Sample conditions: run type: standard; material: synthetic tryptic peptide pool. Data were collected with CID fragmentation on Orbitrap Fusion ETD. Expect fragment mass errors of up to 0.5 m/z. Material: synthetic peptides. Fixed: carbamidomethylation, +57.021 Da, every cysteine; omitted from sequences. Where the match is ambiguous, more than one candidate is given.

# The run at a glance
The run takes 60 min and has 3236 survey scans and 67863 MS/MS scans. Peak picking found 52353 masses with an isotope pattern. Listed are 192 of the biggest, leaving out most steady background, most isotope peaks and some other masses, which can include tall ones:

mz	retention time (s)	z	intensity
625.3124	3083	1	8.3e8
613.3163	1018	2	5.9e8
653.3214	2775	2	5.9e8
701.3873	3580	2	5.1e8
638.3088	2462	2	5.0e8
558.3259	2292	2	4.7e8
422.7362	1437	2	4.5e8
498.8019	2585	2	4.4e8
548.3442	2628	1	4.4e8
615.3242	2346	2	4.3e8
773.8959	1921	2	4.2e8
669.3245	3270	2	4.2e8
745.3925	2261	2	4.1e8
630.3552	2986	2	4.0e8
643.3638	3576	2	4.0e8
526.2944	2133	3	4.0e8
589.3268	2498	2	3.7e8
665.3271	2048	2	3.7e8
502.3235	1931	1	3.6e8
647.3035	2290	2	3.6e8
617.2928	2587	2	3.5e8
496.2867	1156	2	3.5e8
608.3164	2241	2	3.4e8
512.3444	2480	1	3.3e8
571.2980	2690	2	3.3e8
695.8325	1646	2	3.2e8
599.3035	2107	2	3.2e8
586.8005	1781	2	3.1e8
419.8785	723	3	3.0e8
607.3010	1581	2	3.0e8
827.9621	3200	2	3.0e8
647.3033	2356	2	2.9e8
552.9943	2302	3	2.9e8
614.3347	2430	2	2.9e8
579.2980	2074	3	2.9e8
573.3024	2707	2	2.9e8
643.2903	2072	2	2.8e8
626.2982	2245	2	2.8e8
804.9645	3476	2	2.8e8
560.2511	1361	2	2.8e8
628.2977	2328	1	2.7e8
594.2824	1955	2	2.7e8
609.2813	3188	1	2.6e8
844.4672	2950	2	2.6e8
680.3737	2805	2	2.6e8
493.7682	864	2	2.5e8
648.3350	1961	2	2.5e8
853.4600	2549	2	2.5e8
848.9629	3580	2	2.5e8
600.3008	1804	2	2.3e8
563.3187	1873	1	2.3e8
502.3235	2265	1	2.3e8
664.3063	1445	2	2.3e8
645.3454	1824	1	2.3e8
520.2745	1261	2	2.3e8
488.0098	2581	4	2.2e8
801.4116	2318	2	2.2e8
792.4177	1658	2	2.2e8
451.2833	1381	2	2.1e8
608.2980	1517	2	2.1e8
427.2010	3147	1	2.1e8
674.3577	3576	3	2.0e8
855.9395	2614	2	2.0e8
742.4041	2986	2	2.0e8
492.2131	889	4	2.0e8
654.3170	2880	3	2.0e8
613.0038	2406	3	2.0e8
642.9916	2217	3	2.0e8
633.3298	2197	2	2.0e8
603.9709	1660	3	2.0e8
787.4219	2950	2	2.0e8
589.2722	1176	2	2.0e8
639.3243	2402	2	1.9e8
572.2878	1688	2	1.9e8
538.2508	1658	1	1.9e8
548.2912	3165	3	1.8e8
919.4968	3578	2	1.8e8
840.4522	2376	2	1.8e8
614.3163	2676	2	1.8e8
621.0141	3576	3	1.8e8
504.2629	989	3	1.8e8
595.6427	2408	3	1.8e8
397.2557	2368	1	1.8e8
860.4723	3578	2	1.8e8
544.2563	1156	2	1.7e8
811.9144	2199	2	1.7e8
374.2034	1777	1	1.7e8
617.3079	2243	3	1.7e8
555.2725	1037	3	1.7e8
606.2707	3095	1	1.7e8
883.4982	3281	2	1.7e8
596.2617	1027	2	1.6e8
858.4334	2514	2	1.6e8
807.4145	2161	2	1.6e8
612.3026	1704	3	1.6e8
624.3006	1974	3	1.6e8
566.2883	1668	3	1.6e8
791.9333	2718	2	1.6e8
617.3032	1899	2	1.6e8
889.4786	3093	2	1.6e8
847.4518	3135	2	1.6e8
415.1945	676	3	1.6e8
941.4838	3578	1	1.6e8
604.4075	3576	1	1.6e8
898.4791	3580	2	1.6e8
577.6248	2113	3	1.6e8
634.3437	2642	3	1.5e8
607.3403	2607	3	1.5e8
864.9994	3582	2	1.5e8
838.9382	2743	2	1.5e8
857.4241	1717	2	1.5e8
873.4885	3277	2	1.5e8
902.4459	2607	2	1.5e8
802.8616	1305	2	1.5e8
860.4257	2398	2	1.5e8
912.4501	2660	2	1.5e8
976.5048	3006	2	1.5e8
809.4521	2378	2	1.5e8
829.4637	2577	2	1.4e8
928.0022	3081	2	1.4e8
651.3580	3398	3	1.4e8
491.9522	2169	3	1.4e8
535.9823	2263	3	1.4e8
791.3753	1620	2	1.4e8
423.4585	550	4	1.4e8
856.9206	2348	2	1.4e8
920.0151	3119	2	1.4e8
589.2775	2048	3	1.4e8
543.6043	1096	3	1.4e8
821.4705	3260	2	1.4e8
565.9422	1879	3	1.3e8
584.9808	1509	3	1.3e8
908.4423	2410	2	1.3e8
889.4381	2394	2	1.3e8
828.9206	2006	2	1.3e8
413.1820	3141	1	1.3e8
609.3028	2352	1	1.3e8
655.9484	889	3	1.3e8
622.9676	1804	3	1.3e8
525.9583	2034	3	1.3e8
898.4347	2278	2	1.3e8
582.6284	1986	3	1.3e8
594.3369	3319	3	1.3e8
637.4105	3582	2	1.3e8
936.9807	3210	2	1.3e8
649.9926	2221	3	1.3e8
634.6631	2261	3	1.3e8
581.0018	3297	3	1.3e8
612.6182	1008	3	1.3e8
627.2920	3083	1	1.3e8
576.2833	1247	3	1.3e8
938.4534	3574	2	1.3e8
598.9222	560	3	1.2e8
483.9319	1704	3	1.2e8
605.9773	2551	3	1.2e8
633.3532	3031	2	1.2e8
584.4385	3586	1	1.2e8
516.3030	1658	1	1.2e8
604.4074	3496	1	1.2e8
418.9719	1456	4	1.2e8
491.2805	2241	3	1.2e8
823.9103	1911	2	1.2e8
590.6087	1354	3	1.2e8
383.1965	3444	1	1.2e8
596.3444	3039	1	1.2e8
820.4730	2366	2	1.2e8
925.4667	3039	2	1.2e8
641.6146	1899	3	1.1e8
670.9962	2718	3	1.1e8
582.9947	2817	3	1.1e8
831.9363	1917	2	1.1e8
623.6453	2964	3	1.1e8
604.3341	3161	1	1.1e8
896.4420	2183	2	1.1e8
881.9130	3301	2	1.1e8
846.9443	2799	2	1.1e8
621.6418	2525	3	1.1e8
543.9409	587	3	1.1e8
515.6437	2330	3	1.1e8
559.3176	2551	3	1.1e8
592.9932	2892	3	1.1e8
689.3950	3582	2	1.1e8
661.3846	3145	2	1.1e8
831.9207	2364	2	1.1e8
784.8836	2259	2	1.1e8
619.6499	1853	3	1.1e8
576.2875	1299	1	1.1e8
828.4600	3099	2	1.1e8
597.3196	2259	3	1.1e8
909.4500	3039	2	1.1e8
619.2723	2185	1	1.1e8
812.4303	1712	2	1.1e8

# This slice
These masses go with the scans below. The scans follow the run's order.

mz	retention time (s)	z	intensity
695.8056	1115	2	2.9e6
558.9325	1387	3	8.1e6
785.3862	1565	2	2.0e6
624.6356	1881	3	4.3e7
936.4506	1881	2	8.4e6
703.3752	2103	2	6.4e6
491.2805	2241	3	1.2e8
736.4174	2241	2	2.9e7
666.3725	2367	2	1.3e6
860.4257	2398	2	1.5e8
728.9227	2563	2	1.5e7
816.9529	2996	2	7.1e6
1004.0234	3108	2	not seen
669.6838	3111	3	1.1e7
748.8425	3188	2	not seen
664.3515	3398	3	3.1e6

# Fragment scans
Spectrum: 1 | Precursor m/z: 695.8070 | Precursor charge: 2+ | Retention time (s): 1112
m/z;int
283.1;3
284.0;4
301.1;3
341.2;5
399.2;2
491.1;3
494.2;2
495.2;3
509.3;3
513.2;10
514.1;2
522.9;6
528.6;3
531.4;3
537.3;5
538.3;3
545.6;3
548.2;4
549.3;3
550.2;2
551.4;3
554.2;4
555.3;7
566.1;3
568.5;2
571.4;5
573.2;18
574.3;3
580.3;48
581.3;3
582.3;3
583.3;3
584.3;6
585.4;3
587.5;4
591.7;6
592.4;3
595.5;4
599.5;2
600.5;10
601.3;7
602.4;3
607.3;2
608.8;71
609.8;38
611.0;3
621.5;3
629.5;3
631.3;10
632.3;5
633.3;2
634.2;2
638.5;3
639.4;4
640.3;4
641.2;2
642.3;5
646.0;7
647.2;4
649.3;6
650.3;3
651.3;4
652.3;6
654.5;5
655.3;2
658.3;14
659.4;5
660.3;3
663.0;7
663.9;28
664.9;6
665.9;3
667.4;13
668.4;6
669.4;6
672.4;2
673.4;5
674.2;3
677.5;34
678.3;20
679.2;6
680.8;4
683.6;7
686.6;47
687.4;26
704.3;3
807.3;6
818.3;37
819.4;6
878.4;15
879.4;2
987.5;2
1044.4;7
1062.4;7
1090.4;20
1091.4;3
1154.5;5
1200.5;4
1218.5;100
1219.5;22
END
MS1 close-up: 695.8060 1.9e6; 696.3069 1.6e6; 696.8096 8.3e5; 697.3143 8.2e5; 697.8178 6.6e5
Marked peaks: 283.1 [y_3-H2O], 284.0 [y_3-NH3], 495.2 [y_5-H2O], 513.2 [y_5], 514.1 [y_5 isotope], 555.3 [b_6-H2O], 573.2 [b_6], 574.3 [b_6 isotope], 580.3 [y_11++], 584.3 [y_6], 585.4 [y_6 isotope], 608.8 [y_12++], 658.3 [b_13++], 686.6 [precursor-H2O++], 807.3 [b_8], 818.3 [y_8], 819.4 [y_8 isotope], 878.4 [b_9], 879.4 [b_9 isotope], 1044.4 [y_10-H2O], 1090.4 [b_11], 1091.4 [b_11 isotope], 1200.5 [b_12-H2O], 1218.5 [b_12], 1219.5 [b_12 isotope]
Match: SSGPPM[+15.9949]PHAPDQPG
How sure: 99%

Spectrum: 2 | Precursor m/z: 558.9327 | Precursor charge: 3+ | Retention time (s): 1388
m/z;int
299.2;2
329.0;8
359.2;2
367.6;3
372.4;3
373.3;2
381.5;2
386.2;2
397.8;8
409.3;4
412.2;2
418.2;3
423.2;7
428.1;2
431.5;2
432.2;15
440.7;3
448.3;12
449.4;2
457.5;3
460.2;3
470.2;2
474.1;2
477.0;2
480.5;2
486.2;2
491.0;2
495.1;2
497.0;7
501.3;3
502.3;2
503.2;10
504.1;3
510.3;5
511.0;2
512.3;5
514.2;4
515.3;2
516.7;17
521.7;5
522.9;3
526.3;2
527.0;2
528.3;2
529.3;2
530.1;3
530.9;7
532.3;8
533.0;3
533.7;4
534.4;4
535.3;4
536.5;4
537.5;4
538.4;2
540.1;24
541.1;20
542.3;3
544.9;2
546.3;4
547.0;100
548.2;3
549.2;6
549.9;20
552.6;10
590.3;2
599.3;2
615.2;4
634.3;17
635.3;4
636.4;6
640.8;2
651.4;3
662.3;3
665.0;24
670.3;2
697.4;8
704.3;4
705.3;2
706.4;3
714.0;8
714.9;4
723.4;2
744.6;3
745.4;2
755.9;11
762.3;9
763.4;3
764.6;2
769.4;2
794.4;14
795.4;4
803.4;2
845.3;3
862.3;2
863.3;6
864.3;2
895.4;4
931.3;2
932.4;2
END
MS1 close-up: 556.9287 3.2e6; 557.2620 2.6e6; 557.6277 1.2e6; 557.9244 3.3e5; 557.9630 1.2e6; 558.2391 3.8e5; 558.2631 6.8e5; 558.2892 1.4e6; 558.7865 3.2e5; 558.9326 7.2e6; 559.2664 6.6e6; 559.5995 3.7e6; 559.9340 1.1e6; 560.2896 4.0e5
Marked peaks: 329.0 [b_3-H2O], 397.8 [y_7++], 432.2 [b_8-H2O++], 448.3 [y_8++], 532.3 [b_5], 547.0 [y_5], 634.3 [y_6], 635.3 [y_6 isotope], 665.0 [y_12++], 755.9 [b_14-H2O++], 762.3 [b_7-H2O], 763.4 [b_7-H2O isotope], 794.4 [y_7], 795.4 [y_7 isotope], 895.4 [y_8]
Match: EGCGKTFTCSSTLVK
How sure: 99%

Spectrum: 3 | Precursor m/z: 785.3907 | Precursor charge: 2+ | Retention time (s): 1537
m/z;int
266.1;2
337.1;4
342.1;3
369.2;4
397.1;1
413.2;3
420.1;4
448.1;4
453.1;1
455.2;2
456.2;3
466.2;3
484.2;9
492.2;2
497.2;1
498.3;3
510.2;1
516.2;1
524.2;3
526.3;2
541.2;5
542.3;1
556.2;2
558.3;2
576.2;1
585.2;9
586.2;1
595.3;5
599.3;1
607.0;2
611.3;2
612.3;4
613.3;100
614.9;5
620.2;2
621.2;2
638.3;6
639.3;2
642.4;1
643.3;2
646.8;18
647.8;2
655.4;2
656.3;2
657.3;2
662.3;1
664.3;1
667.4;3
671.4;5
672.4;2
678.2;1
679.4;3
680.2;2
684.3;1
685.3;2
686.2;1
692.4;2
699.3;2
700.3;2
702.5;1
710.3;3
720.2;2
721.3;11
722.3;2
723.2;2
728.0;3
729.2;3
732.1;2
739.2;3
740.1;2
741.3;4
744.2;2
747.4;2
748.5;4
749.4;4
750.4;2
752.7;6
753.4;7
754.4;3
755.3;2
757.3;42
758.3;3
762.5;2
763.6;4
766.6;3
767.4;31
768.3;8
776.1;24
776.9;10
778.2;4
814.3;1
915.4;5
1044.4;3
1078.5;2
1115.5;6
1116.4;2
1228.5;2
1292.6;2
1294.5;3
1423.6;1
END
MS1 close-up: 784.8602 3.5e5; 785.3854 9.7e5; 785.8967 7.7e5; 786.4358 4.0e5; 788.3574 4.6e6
Marked peaks: -
Match: unknown

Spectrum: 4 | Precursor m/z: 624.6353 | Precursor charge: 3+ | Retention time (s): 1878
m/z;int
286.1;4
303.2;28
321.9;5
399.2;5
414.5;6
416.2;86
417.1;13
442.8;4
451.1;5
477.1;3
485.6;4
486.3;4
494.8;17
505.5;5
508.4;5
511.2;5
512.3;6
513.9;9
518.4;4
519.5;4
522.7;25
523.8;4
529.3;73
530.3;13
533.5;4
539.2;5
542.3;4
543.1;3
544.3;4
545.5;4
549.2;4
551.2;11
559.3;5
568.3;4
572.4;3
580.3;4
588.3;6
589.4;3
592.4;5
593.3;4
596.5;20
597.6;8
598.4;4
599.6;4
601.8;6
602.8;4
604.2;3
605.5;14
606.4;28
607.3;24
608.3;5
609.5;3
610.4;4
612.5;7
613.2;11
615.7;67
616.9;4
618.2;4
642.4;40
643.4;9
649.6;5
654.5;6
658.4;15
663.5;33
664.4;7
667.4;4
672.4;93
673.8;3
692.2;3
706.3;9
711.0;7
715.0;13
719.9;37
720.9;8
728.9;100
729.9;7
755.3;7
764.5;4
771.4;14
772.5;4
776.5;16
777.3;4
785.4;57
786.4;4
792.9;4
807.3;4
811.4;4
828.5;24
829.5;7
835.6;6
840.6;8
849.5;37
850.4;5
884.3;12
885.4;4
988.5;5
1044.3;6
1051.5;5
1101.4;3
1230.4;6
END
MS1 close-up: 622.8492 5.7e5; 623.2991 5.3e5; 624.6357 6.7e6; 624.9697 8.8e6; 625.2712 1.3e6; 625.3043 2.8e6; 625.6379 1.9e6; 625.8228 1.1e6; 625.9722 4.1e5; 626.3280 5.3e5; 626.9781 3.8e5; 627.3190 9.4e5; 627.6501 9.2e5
Marked peaks: 286.1 [y_2-NH3], 303.2 [y_2], 399.2 [y_3-NH3], 416.2 [y_3], 417.1 [y_3 isotope], 494.8 [y_8++], 512.3 [y_4-NH3], 513.9 [b_9-H2O++], 522.7 [b_9++], 529.3 [y_4], 530.3 [y_4 isotope], 539.2 [b_5], 551.2 [b_10++], 559.3 [y_9++], 615.7 [b_11++], 642.4 [y_5], 643.4 [y_5 isotope], 658.4 [y_11-H2O++], 663.5 [b_12-H2O++], 667.4 [y_11++], 672.4 [b_12++], 715.0 [y_12-H2O++], 719.9 [b_13-H2O++], 728.9 [b_13++], 755.3 [b_7], 771.4 [y_6], 772.5 [y_6 isotope], 776.5 [b_14-H2O++], 785.4 [b_14++], 828.5 [y_7], 829.5 [y_7 isotope], 840.6 [b_15-H2O++], 849.5 [b_15++], 884.3 [b_8], 885.4 [b_8 isotope], 988.5 [y_8], 1044.3 [b_9], 1101.4 [b_10], 1230.4 [b_11]
Match: SNSHLSEECGELLLQR
How sure: 99%

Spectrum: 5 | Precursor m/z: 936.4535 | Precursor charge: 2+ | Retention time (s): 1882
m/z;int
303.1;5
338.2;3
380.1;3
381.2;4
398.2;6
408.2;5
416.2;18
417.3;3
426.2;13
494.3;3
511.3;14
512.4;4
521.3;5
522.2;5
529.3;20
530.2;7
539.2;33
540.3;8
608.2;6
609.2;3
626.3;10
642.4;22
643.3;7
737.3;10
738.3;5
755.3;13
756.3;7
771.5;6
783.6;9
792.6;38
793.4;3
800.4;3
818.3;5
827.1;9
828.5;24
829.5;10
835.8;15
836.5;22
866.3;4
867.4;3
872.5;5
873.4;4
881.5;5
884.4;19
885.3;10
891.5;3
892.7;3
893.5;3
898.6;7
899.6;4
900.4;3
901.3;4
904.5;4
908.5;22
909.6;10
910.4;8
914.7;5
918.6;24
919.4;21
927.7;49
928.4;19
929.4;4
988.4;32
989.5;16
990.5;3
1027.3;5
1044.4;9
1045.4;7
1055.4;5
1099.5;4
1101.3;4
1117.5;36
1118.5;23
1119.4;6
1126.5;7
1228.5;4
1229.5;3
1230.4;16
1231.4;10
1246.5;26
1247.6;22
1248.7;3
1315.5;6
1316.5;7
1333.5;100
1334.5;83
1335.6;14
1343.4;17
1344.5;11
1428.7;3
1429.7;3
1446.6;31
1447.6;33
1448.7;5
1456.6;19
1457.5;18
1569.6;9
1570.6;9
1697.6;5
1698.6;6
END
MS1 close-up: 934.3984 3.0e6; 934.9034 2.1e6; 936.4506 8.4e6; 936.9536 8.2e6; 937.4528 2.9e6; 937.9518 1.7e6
The same neutral mass as scan 4, in a different charge state and at about the same time. Shared peaks include that scan's b_11, y_2, y_3, y_4, y_5, y_6, y_7 and y_8.
Marked peaks: 303.1 [y_2], 408.2 [b_4-H2O], 416.2 [y_3], 417.3 [y_3 isotope], 426.2 [b_4], 511.3 [y_4-H2O or a_5], 521.3 [b_5-H2O], 529.3 [y_4], 530.2 [y_4 isotope], 539.2 [b_5], 540.3 [b_5 isotope], 608.2 [b_6-H2O], 626.3 [b_6], 642.4 [y_5], 643.3 [y_5 isotope], 737.3 [b_7-H2O], 755.3 [b_7], 756.3 [b_7 isotope], 771.5 [y_6], 792.6 [y_13++], 828.5 [y_7], 829.5 [y_7 isotope], 835.8 [y_14++], 866.3 [b_8-H2O], 884.4 [b_8], 885.3 [b_8 isotope], 927.7 [precursor-H2O++], 988.4 [y_8], 989.5 [y_8 isotope], 1027.3 [b_9-NH3], 1044.4 [b_9], 1045.4 [b_9 isotope], 1099.5 [y_9-H2O], 1101.3 [b_10], 1117.5 [y_9], 1118.5 [y_9 isotope], 1228.5 [y_10-H2O], 1230.4 [b_11], 1231.4 [b_11 isotope], 1246.5 [y_10], 1247.6 [y_10 isotope], 1316.5 [y_11-NH3], 1333.5 [y_11], 1334.5 [y_11 isotope], 1343.4 [b_12], 1344.5 [b_12 isotope], 1429.7 [y_12-NH3], 1446.6 [y_12], 1447.6 [y_12 isotope], 1456.6 [b_13], 1457.5 [b_13 isotope], 1569.6 [b_14], 1570.6 [b_14 isotope], 1697.6 [b_15], 1698.6 [b_15 isotope]
Match: SNSHLSEECGELLLQR
How sure: 99%

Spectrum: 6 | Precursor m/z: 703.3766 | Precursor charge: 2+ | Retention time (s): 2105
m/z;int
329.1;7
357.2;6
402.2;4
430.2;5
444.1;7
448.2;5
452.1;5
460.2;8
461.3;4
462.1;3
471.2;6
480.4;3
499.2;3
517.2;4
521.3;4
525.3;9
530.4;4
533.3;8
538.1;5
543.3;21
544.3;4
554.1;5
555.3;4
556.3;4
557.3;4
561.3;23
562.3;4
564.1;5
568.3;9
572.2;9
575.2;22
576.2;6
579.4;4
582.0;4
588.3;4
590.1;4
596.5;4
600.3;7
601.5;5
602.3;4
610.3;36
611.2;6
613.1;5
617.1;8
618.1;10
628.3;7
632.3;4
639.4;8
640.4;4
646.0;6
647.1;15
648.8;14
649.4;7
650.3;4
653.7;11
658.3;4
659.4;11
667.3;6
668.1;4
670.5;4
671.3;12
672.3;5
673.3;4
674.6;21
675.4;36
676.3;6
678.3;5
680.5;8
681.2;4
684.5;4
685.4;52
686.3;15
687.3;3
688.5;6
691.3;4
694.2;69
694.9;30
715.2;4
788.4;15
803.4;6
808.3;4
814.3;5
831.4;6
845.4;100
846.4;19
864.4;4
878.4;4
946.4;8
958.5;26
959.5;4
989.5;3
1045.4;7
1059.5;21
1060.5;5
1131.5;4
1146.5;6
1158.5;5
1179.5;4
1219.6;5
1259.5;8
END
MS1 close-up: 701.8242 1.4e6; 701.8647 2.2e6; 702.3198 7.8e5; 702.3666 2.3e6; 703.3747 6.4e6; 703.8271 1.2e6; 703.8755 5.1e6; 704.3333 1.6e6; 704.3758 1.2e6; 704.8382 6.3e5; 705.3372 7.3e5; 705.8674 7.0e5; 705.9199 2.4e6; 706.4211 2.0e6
Marked peaks: 329.1 [b_3-H2O], 430.2 [b_4-H2O], 448.2 [b_4], 460.2 [y_4], 533.3 [a_5], 543.3 [b_5-H2O], 544.3 [b_5-H2O isotope], 557.3 [y_5-H2O], 561.3 [b_5], 562.3 [b_5 isotope], 575.2 [y_5], 576.2 [y_5 isotope], 610.3 [y_11++], 618.1 [b_6], 653.7 [y_12++], 694.2 [precursor-H2O++], 788.4 [y_7], 803.4 [a_8], 814.3 [b_8-NH3], 831.4 [b_8], 845.4 [y_8], 846.4 [y_8 isotope], 946.4 [b_9], 958.5 [y_9], 959.5 [y_9 isotope], 1059.5 [y_10], 1060.5 [y_10 isotope], 1146.5 [b_11], 1219.6 [y_11], 1259.5 [b_12]
Match: VSCTIGNVDTVLK
How sure: 90%

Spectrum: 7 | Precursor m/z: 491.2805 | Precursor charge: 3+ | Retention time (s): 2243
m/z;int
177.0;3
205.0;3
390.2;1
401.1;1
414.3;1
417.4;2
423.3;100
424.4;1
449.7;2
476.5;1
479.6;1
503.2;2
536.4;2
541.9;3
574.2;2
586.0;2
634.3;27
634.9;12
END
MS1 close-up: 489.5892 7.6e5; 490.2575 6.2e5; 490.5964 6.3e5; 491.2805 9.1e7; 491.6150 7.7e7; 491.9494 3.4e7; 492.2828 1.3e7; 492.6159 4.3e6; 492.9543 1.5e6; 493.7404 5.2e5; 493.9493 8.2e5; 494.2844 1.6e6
Marked peaks: 177.0 [a_2], 205.0 [b_2], 390.2 [y_3], 401.1 [b_4], 423.3 [y_13+++], 449.7 [b_10++], 503.2 [y_4], 541.9 [b_12++], 574.2 [y_5], 634.3 [y_13++]
Match: GFPVGKGLAAALENK
How sure: 99%

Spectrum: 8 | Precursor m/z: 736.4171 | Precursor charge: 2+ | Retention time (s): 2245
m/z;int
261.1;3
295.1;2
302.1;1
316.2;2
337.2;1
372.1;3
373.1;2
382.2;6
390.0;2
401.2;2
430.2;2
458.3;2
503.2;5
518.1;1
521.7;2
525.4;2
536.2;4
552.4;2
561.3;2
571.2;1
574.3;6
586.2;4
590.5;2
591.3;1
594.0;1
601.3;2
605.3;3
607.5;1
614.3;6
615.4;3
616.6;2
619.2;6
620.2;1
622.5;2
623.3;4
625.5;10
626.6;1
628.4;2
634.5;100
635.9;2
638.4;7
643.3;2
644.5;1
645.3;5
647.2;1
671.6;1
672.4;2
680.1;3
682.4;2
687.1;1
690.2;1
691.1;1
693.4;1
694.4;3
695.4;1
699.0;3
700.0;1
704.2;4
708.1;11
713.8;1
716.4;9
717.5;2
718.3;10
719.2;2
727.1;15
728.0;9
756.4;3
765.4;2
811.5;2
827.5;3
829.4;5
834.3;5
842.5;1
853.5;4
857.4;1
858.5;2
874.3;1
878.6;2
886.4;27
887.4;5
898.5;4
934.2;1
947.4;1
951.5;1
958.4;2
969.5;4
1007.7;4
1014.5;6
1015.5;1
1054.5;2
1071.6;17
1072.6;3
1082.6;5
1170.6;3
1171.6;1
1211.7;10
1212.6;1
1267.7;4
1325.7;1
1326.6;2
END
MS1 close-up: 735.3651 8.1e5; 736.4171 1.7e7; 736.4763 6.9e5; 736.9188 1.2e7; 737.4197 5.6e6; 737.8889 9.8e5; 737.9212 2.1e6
Same neutral mass as scan 7, in a different charge state and at about the same time. Shared peaks include scan 7's y_4, y_5 and y_13++.
Marked peaks: 261.1 [y_2], 372.1 [y_3-H2O], 430.2 [a_5], 458.3 [b_5], 503.2 [y_4], 536.2 [y_11++], 574.3 [y_5], 586.2 [b_6], 625.5 [y_13-H2O++], 634.5 [y_13++], 643.3 [b_7], 645.3 [y_6], 708.1 [y_14++], 716.4 [y_7], 717.5 [y_7 isotope], 727.1 [precursor-H2O++], 756.4 [b_8], 827.5 [b_9], 829.4 [y_8], 886.4 [y_9], 887.4 [y_9 isotope], 898.5 [b_10], 969.5 [b_11], 1014.5 [y_10], 1015.5 [y_10 isotope], 1071.6 [y_11], 1072.6 [y_11 isotope], 1082.6 [b_12], 1170.6 [y_12], 1171.6 [y_12 isotope], 1211.7 [b_13], 1212.6 [b_13 isotope], 1267.7 [y_13]
Match: GFPVGKGLAAALENK
How sure: 99%

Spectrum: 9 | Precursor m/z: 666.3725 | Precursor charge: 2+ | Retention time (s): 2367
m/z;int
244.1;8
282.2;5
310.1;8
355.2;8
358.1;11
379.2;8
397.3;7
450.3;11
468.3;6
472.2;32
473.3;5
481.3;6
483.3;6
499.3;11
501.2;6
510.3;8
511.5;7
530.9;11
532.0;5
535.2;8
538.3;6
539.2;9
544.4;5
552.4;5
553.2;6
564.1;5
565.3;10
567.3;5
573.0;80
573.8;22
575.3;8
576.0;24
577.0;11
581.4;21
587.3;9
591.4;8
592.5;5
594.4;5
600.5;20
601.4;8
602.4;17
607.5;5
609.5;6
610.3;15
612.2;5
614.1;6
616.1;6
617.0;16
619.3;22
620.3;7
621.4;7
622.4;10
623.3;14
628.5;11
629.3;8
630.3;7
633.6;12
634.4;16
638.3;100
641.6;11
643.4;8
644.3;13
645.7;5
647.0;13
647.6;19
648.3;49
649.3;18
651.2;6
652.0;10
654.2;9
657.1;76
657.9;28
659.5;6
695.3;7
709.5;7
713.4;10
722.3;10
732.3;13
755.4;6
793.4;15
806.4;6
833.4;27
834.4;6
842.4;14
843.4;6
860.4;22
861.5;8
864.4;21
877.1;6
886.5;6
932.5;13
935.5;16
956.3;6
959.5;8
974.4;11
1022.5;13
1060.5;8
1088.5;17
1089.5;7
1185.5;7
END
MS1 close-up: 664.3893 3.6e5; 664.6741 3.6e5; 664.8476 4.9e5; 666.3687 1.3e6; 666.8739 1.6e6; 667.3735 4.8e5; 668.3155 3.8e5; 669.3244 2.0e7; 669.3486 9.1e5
Marked peaks: 244.1 [a_3 or y_2-NH3], 358.1 [y_3], 472.2 [y_4], 473.3 [y_4 isotope], 481.3 [b_5-H2O], 499.3 [b_5], 530.9 [y_9++], 587.3 [y_10++], 619.3 [y_5], 620.3 [y_5 isotope], 638.3 [y_11++], 657.1 [precursor-H2O++], 695.3 [b_7-H2O], 713.4 [b_7], 732.3 [y_6], 833.4 [y_7], 834.4 [y_7 isotope], 842.4 [b_8-H2O], 860.4 [b_8], 861.5 [b_8 isotope], 932.5 [y_8], 974.4 [b_9], 1060.5 [y_9], 1185.5 [b_11]
Match: GTIQVTLFNPNK
How sure: 99%

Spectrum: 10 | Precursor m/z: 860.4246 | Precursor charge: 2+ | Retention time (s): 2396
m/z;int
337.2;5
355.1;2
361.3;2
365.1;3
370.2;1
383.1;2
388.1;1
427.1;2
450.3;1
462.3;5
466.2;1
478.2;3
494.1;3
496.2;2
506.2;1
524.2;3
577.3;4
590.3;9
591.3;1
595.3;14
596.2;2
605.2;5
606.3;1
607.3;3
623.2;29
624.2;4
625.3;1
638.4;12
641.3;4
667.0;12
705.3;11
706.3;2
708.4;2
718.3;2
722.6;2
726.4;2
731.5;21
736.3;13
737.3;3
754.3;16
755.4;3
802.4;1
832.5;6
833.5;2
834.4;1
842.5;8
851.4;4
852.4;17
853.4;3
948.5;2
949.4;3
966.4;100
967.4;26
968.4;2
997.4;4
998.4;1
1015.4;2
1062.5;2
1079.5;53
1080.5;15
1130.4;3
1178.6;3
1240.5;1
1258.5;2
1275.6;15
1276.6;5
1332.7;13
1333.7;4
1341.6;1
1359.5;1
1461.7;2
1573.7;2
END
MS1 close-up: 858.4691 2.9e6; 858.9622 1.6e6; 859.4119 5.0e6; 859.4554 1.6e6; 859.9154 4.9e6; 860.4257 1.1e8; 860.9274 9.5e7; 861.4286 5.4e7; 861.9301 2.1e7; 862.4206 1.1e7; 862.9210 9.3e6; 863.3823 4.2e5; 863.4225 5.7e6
Marked peaks: 361.3 [y_3], 388.1 [b_3], 427.1 [b_4-H2O], 462.3 [y_4], 524.2 [b_5-H2O], 590.3 [y_6], 591.3 [y_6 isotope], 623.2 [b_6-H2O], 638.4 [y_12++], 641.3 [b_6], 667.0 [y_13++], 705.3 [y_7], 706.3 [y_7 isotope], 726.4 [a_7], 731.5 [y_14++], 736.3 [b_7-H2O], 737.3 [b_7-H2O isotope], 754.3 [b_7], 755.4 [b_7 isotope], 852.4 [y_8], 853.4 [y_8 isotope], 949.4 [y_9-NH3], 966.4 [y_9], 967.4 [y_9 isotope], 997.4 [b_9-H2O], 1015.4 [b_9], 1062.5 [y_10-NH3], 1079.5 [y_10], 1080.5 [y_10 isotope], 1130.4 [b_10], 1178.6 [y_11], 1240.5 [b_12-H2O], 1258.5 [b_12], 1275.6 [y_12], 1276.6 [y_12 isotope], 1332.7 [y_13], 1333.7 [y_13 isotope], 1359.5 [b_13]
Match: EEEGPVINFDGATTLK
How sure: 99%

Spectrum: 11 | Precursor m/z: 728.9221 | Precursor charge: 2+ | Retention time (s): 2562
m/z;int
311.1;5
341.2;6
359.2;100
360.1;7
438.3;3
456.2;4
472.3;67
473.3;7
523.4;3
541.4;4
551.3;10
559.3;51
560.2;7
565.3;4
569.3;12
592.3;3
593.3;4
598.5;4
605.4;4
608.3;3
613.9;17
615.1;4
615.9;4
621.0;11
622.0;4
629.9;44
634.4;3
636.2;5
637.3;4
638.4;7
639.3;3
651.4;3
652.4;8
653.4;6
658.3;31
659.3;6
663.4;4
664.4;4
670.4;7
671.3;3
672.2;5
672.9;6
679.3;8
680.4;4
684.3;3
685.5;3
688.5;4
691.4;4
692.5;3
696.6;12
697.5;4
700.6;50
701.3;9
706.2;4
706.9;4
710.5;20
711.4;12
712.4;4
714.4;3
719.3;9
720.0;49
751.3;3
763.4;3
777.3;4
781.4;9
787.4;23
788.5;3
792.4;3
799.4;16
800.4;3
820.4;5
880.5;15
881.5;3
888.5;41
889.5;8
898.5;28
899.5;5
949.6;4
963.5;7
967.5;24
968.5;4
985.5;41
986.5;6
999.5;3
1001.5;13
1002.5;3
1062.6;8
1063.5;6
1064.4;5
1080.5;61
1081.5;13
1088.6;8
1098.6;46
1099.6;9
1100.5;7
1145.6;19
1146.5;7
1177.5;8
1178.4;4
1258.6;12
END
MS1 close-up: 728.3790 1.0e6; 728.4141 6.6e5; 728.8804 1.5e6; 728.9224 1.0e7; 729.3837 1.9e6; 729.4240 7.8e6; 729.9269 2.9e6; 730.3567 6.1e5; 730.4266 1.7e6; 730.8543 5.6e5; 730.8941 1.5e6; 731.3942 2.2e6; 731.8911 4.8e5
Marked peaks: 359.2 [y_3], 360.1 [y_3 isotope], 456.2 [b_5], 472.3 [y_4], 473.3 [y_4 isotope], 551.3 [b_6-H2O], 559.3 [y_5], 560.2 [y_5 isotope], 569.3 [b_6], 621.0 [y_12-H2O++], 629.9 [y_12++], 652.4 [b_7-H2O], 658.3 [y_6], 659.3 [y_6 isotope], 670.4 [b_7], 671.3 [b_7 isotope], 720.0 [precursor-H2O++], 781.4 [b_8-H2O], 787.4 [y_7], 788.5 [y_7 isotope], 799.4 [b_8], 800.4 [b_8 isotope], 880.5 [b_9-H2O], 881.5 [b_9-H2O isotope], 888.5 [y_8], 889.5 [y_8 isotope], 898.5 [b_9], 899.5 [b_9 isotope], 967.5 [b_10-H2O], 968.5 [b_10-H2O isotope], 985.5 [b_10], 986.5 [b_10 isotope], 1001.5 [y_9], 1002.5 [y_9 isotope], 1080.5 [b_11-H2O], 1081.5 [b_11-H2O isotope], 1088.6 [y_10], 1098.6 [b_11], 1099.6 [b_11 isotope], 1145.6 [y_11], 1146.5 [y_11 isotope], 1258.6 [y_12]
Match: VVLGSLTEVSLPSR
How sure: 99%

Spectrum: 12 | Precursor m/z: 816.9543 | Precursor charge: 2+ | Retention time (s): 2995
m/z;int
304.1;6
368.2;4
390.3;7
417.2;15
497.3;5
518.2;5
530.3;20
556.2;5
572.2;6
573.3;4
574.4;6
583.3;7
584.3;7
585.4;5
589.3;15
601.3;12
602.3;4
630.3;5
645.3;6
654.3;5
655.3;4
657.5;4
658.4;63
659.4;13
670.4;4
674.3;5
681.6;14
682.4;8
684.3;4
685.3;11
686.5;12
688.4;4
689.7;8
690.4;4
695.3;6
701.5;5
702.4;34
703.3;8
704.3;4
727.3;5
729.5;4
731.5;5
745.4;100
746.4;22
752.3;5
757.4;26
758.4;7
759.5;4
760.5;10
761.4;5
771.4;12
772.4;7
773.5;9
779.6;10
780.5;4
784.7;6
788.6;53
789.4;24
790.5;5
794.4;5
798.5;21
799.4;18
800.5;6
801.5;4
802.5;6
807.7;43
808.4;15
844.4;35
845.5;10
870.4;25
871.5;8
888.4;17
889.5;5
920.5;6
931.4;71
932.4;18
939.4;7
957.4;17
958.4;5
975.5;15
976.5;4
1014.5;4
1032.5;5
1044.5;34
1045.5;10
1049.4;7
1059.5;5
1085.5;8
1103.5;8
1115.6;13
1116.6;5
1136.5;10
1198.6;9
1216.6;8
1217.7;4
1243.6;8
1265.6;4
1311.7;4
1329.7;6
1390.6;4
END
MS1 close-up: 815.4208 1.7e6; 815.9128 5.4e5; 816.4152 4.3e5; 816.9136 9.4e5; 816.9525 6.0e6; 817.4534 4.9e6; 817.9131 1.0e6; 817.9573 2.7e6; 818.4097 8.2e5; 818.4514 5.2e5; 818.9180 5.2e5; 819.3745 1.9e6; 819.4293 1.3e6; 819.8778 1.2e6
Marked peaks: 304.1 [y_2], 390.3 [b_3], 417.2 [y_3], 518.2 [b_4], 530.3 [y_4], 572.2 [b_5-NH3], 583.3 [y_5-H2O], 589.3 [b_5], 601.3 [y_5], 602.3 [y_5 isotope], 658.4 [y_6], 659.4 [y_6 isotope], 674.3 [a_6], 684.3 [b_6-H2O], 685.3 [b_6-NH3], 702.4 [b_6], 703.3 [b_6 isotope], 727.3 [y_7-H2O], 745.4 [y_7], 746.4 [y_7 isotope], 760.5 [y_14++], 771.4 [b_7-H2O], 789.4 [b_7], 790.5 [b_7 isotope], 807.7 [precursor-H2O++], 844.4 [y_8], 845.5 [y_8 isotope], 870.4 [b_8-H2O], 888.4 [b_8], 889.5 [b_8 isotope], 931.4 [y_9], 932.4 [y_9 isotope], 957.4 [b_9-H2O], 975.5 [b_9], 976.5 [b_9 isotope], 1014.5 [b_10-H2O], 1032.5 [b_10], 1044.5 [y_10], 1045.5 [y_10 isotope], 1085.5 [b_11-H2O], 1103.5 [b_11], 1115.6 [y_11], 1116.6 [y_11 isotope], 1198.6 [b_12-H2O], 1216.6 [b_12], 1217.7 [b_12 isotope], 1243.6 [y_12], 1311.7 [b_13-H2O], 1329.7 [b_13]
Match: LFEQALSVSGALLER
How sure: 99%

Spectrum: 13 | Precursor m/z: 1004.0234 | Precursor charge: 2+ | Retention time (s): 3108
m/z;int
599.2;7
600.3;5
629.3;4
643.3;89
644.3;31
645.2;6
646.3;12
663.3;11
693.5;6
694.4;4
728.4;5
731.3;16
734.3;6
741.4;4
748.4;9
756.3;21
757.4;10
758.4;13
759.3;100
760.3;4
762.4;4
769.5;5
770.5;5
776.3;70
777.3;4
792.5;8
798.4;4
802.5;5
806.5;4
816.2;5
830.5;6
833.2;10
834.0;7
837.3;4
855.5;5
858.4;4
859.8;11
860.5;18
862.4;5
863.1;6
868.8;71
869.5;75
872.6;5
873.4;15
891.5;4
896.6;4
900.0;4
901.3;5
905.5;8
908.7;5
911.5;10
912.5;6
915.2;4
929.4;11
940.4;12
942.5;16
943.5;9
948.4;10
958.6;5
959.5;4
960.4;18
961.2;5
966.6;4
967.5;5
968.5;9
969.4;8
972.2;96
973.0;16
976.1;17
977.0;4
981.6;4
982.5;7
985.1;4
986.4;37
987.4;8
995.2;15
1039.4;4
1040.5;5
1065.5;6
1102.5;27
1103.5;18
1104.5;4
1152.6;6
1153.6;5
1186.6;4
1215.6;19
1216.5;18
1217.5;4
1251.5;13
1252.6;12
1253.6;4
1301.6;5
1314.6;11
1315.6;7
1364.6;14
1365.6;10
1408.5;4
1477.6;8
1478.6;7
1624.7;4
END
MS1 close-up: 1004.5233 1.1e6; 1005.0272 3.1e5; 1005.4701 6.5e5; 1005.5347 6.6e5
Marked peaks: 643.3 [y_5], 644.3 [y_5 isotope], 756.3 [y_6], 757.4 [y_6 isotope], 792.5 [b_7], 862.4 [y_13++], 905.5 [b_8], 942.5 [y_7], 943.5 [y_7 isotope], 968.5 [y_15++], 995.2 [precursor-H2O++], 1065.5 [b_9], 1102.5 [y_8], 1103.5 [y_8 isotope], 1215.6 [y_9], 1251.5 [b_10], 1252.6 [b_10 isotope], 1314.6 [y_10], 1315.6 [y_10 isotope], 1364.6 [b_11], 1365.6 [b_11 isotope], 1477.6 [y_11], 1478.6 [y_11 isotope]
Match: AIVVM[+15.9949]YVICWLPYHAR
How sure: 99%

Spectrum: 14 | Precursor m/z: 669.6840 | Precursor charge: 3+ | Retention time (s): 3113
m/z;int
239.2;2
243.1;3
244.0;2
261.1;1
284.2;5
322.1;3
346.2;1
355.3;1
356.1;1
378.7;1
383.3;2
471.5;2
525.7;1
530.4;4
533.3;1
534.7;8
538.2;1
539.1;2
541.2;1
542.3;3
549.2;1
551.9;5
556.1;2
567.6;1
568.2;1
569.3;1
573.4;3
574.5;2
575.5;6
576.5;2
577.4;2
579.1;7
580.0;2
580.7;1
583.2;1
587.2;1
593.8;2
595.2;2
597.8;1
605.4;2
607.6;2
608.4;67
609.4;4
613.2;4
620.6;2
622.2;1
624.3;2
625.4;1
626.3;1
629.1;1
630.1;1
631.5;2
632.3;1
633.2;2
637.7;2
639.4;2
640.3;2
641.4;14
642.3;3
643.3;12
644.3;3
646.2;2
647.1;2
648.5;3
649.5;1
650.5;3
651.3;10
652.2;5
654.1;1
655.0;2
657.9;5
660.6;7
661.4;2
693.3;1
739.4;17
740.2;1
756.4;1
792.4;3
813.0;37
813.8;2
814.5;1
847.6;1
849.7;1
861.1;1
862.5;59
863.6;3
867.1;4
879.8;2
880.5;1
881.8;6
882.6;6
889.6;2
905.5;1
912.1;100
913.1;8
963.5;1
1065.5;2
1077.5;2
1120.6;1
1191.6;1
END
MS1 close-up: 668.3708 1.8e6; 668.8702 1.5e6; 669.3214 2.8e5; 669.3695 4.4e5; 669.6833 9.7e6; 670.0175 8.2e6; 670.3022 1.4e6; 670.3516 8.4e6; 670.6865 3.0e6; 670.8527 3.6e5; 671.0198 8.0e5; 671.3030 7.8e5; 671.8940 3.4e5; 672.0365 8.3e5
Same neutral mass as scan 13, at another charge and at about the same time. Recurring here: that scan's b_7, y_5 and y_13++.
Marked peaks: 284.2 [b_3], 530.4 [b_5], 551.9 [y_8++], 608.4 [y_9++], 643.3 [y_5], 644.3 [y_5 isotope], 657.9 [y_10++], 739.4 [y_11++ or y_6-NH3], 792.4 [b_7], 813.0 [y_12++ or b_13++], 862.5 [y_13++], 912.1 [y_14++]
Match: AIVVM[+15.9949]YVICWLPYHAR
How sure: 99%

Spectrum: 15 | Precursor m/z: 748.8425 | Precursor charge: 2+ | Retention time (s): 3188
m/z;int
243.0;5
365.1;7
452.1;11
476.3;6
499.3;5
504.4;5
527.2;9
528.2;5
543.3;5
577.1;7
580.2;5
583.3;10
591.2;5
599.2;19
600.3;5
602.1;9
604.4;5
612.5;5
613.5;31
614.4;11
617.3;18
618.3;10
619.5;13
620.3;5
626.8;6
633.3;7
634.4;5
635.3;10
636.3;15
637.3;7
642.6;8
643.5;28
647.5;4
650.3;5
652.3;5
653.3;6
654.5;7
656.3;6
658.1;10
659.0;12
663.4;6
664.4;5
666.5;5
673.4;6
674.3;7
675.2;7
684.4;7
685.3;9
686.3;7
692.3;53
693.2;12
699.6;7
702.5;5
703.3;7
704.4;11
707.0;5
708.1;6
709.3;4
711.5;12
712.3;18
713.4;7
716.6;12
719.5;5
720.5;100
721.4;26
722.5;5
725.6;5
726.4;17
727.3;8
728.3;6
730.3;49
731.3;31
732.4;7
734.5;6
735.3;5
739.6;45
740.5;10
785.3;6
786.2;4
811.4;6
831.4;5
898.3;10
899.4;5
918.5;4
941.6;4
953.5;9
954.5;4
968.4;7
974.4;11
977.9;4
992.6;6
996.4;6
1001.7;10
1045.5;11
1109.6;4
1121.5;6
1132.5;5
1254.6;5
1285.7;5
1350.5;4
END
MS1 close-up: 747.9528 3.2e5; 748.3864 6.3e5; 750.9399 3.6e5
Marked peaks: 365.1 [y_3], 452.1 [y_4], 599.2 [y_5], 600.3 [y_5 isotope], 626.8 [y_10++], 658.1 [a_5], 712.3 [y_6], 713.4 [y_6 isotope], 739.6 [precursor-H2O++], 785.3 [b_6], 786.2 [b_6 isotope], 811.4 [y_7], 898.3 [b_7], 899.4 [b_7 isotope], 974.4 [y_8], 1045.5 [b_8], 1121.5 [y_9], 1132.5 [b_9], 1350.5 [b_11]
Match: DEMFYVLFSM[+15.9949]AK
How sure: 90%

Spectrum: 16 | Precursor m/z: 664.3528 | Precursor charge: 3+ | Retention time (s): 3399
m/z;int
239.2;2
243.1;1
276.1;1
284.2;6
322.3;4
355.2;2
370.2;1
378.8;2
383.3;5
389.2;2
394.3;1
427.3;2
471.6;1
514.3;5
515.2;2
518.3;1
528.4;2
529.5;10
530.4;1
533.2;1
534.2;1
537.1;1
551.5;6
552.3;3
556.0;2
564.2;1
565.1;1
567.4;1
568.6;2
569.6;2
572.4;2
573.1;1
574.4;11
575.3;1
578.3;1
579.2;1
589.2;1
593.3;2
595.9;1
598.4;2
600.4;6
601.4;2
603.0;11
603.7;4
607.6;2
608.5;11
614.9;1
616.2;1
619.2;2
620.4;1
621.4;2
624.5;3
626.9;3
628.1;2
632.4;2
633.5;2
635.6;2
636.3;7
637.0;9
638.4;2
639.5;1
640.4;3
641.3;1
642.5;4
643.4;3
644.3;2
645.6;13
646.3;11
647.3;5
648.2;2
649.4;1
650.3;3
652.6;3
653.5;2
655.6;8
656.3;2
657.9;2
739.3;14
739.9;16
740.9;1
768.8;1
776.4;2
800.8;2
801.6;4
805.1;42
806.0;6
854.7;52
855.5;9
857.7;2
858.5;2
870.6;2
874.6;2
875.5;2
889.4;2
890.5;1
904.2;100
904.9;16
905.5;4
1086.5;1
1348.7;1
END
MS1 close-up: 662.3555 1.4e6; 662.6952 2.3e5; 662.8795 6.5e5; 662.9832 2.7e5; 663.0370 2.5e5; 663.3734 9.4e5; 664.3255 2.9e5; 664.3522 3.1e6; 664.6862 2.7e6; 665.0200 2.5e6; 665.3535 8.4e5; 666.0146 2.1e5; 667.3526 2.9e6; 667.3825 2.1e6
Relative to scan 14, this peptide measures about 15.99 Da lighter. Shared peaks include that scan's b_3, y_9++ and y_10++. Shifted by that mass, divided by the ion's charge: scan 14's b_5 to 514.3, b_7 to 776.4, y_13++ to 854.7, y_14++ to 904.2.
Marked peaks: 284.2 [b_3], 322.3 [y_5++], 514.3 [b_5], 515.2 [b_5 isotope], 603.0 [y_14+++], 608.5 [y_9++], 657.9 [y_10++], 739.3 [y_11++ or y_6-NH3], 776.4 [b_7], 805.1 [y_12++ or b_13++], 854.7 [y_13++], 889.4 [b_8], 890.5 [b_8 isotope], 904.2 [y_14++]
Match: AIVVMYVICWLPYHAR
How sure: 99%

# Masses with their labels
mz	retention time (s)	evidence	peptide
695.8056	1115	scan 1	SSGPPM[+15.9949]PHAPDQPG
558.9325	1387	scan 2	EGCGKTFTCSSTLVK
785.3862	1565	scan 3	unassigned
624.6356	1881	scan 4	SNSHLSEECGELLLQR
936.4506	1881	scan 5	SNSHLSEECGELLLQR
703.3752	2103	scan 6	VSCTIGNVDTVLK
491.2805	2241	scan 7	GFPVGKGLAAALENK
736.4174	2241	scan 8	GFPVGKGLAAALENK
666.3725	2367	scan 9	GTIQVTLFNPNK
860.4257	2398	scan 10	EEEGPVINFDGATTLK
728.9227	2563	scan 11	VVLGSLTEVSLPSR
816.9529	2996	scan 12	LFEQALSVSGALLER
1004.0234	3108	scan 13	AIVVM[+15.9949]YVICWLPYHAR
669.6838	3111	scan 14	AIVVM[+15.9949]YVICWLPYHAR
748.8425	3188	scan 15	DEMFYVLFSM[+15.9949]AK
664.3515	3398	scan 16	AIVVMYVICWLPYHAR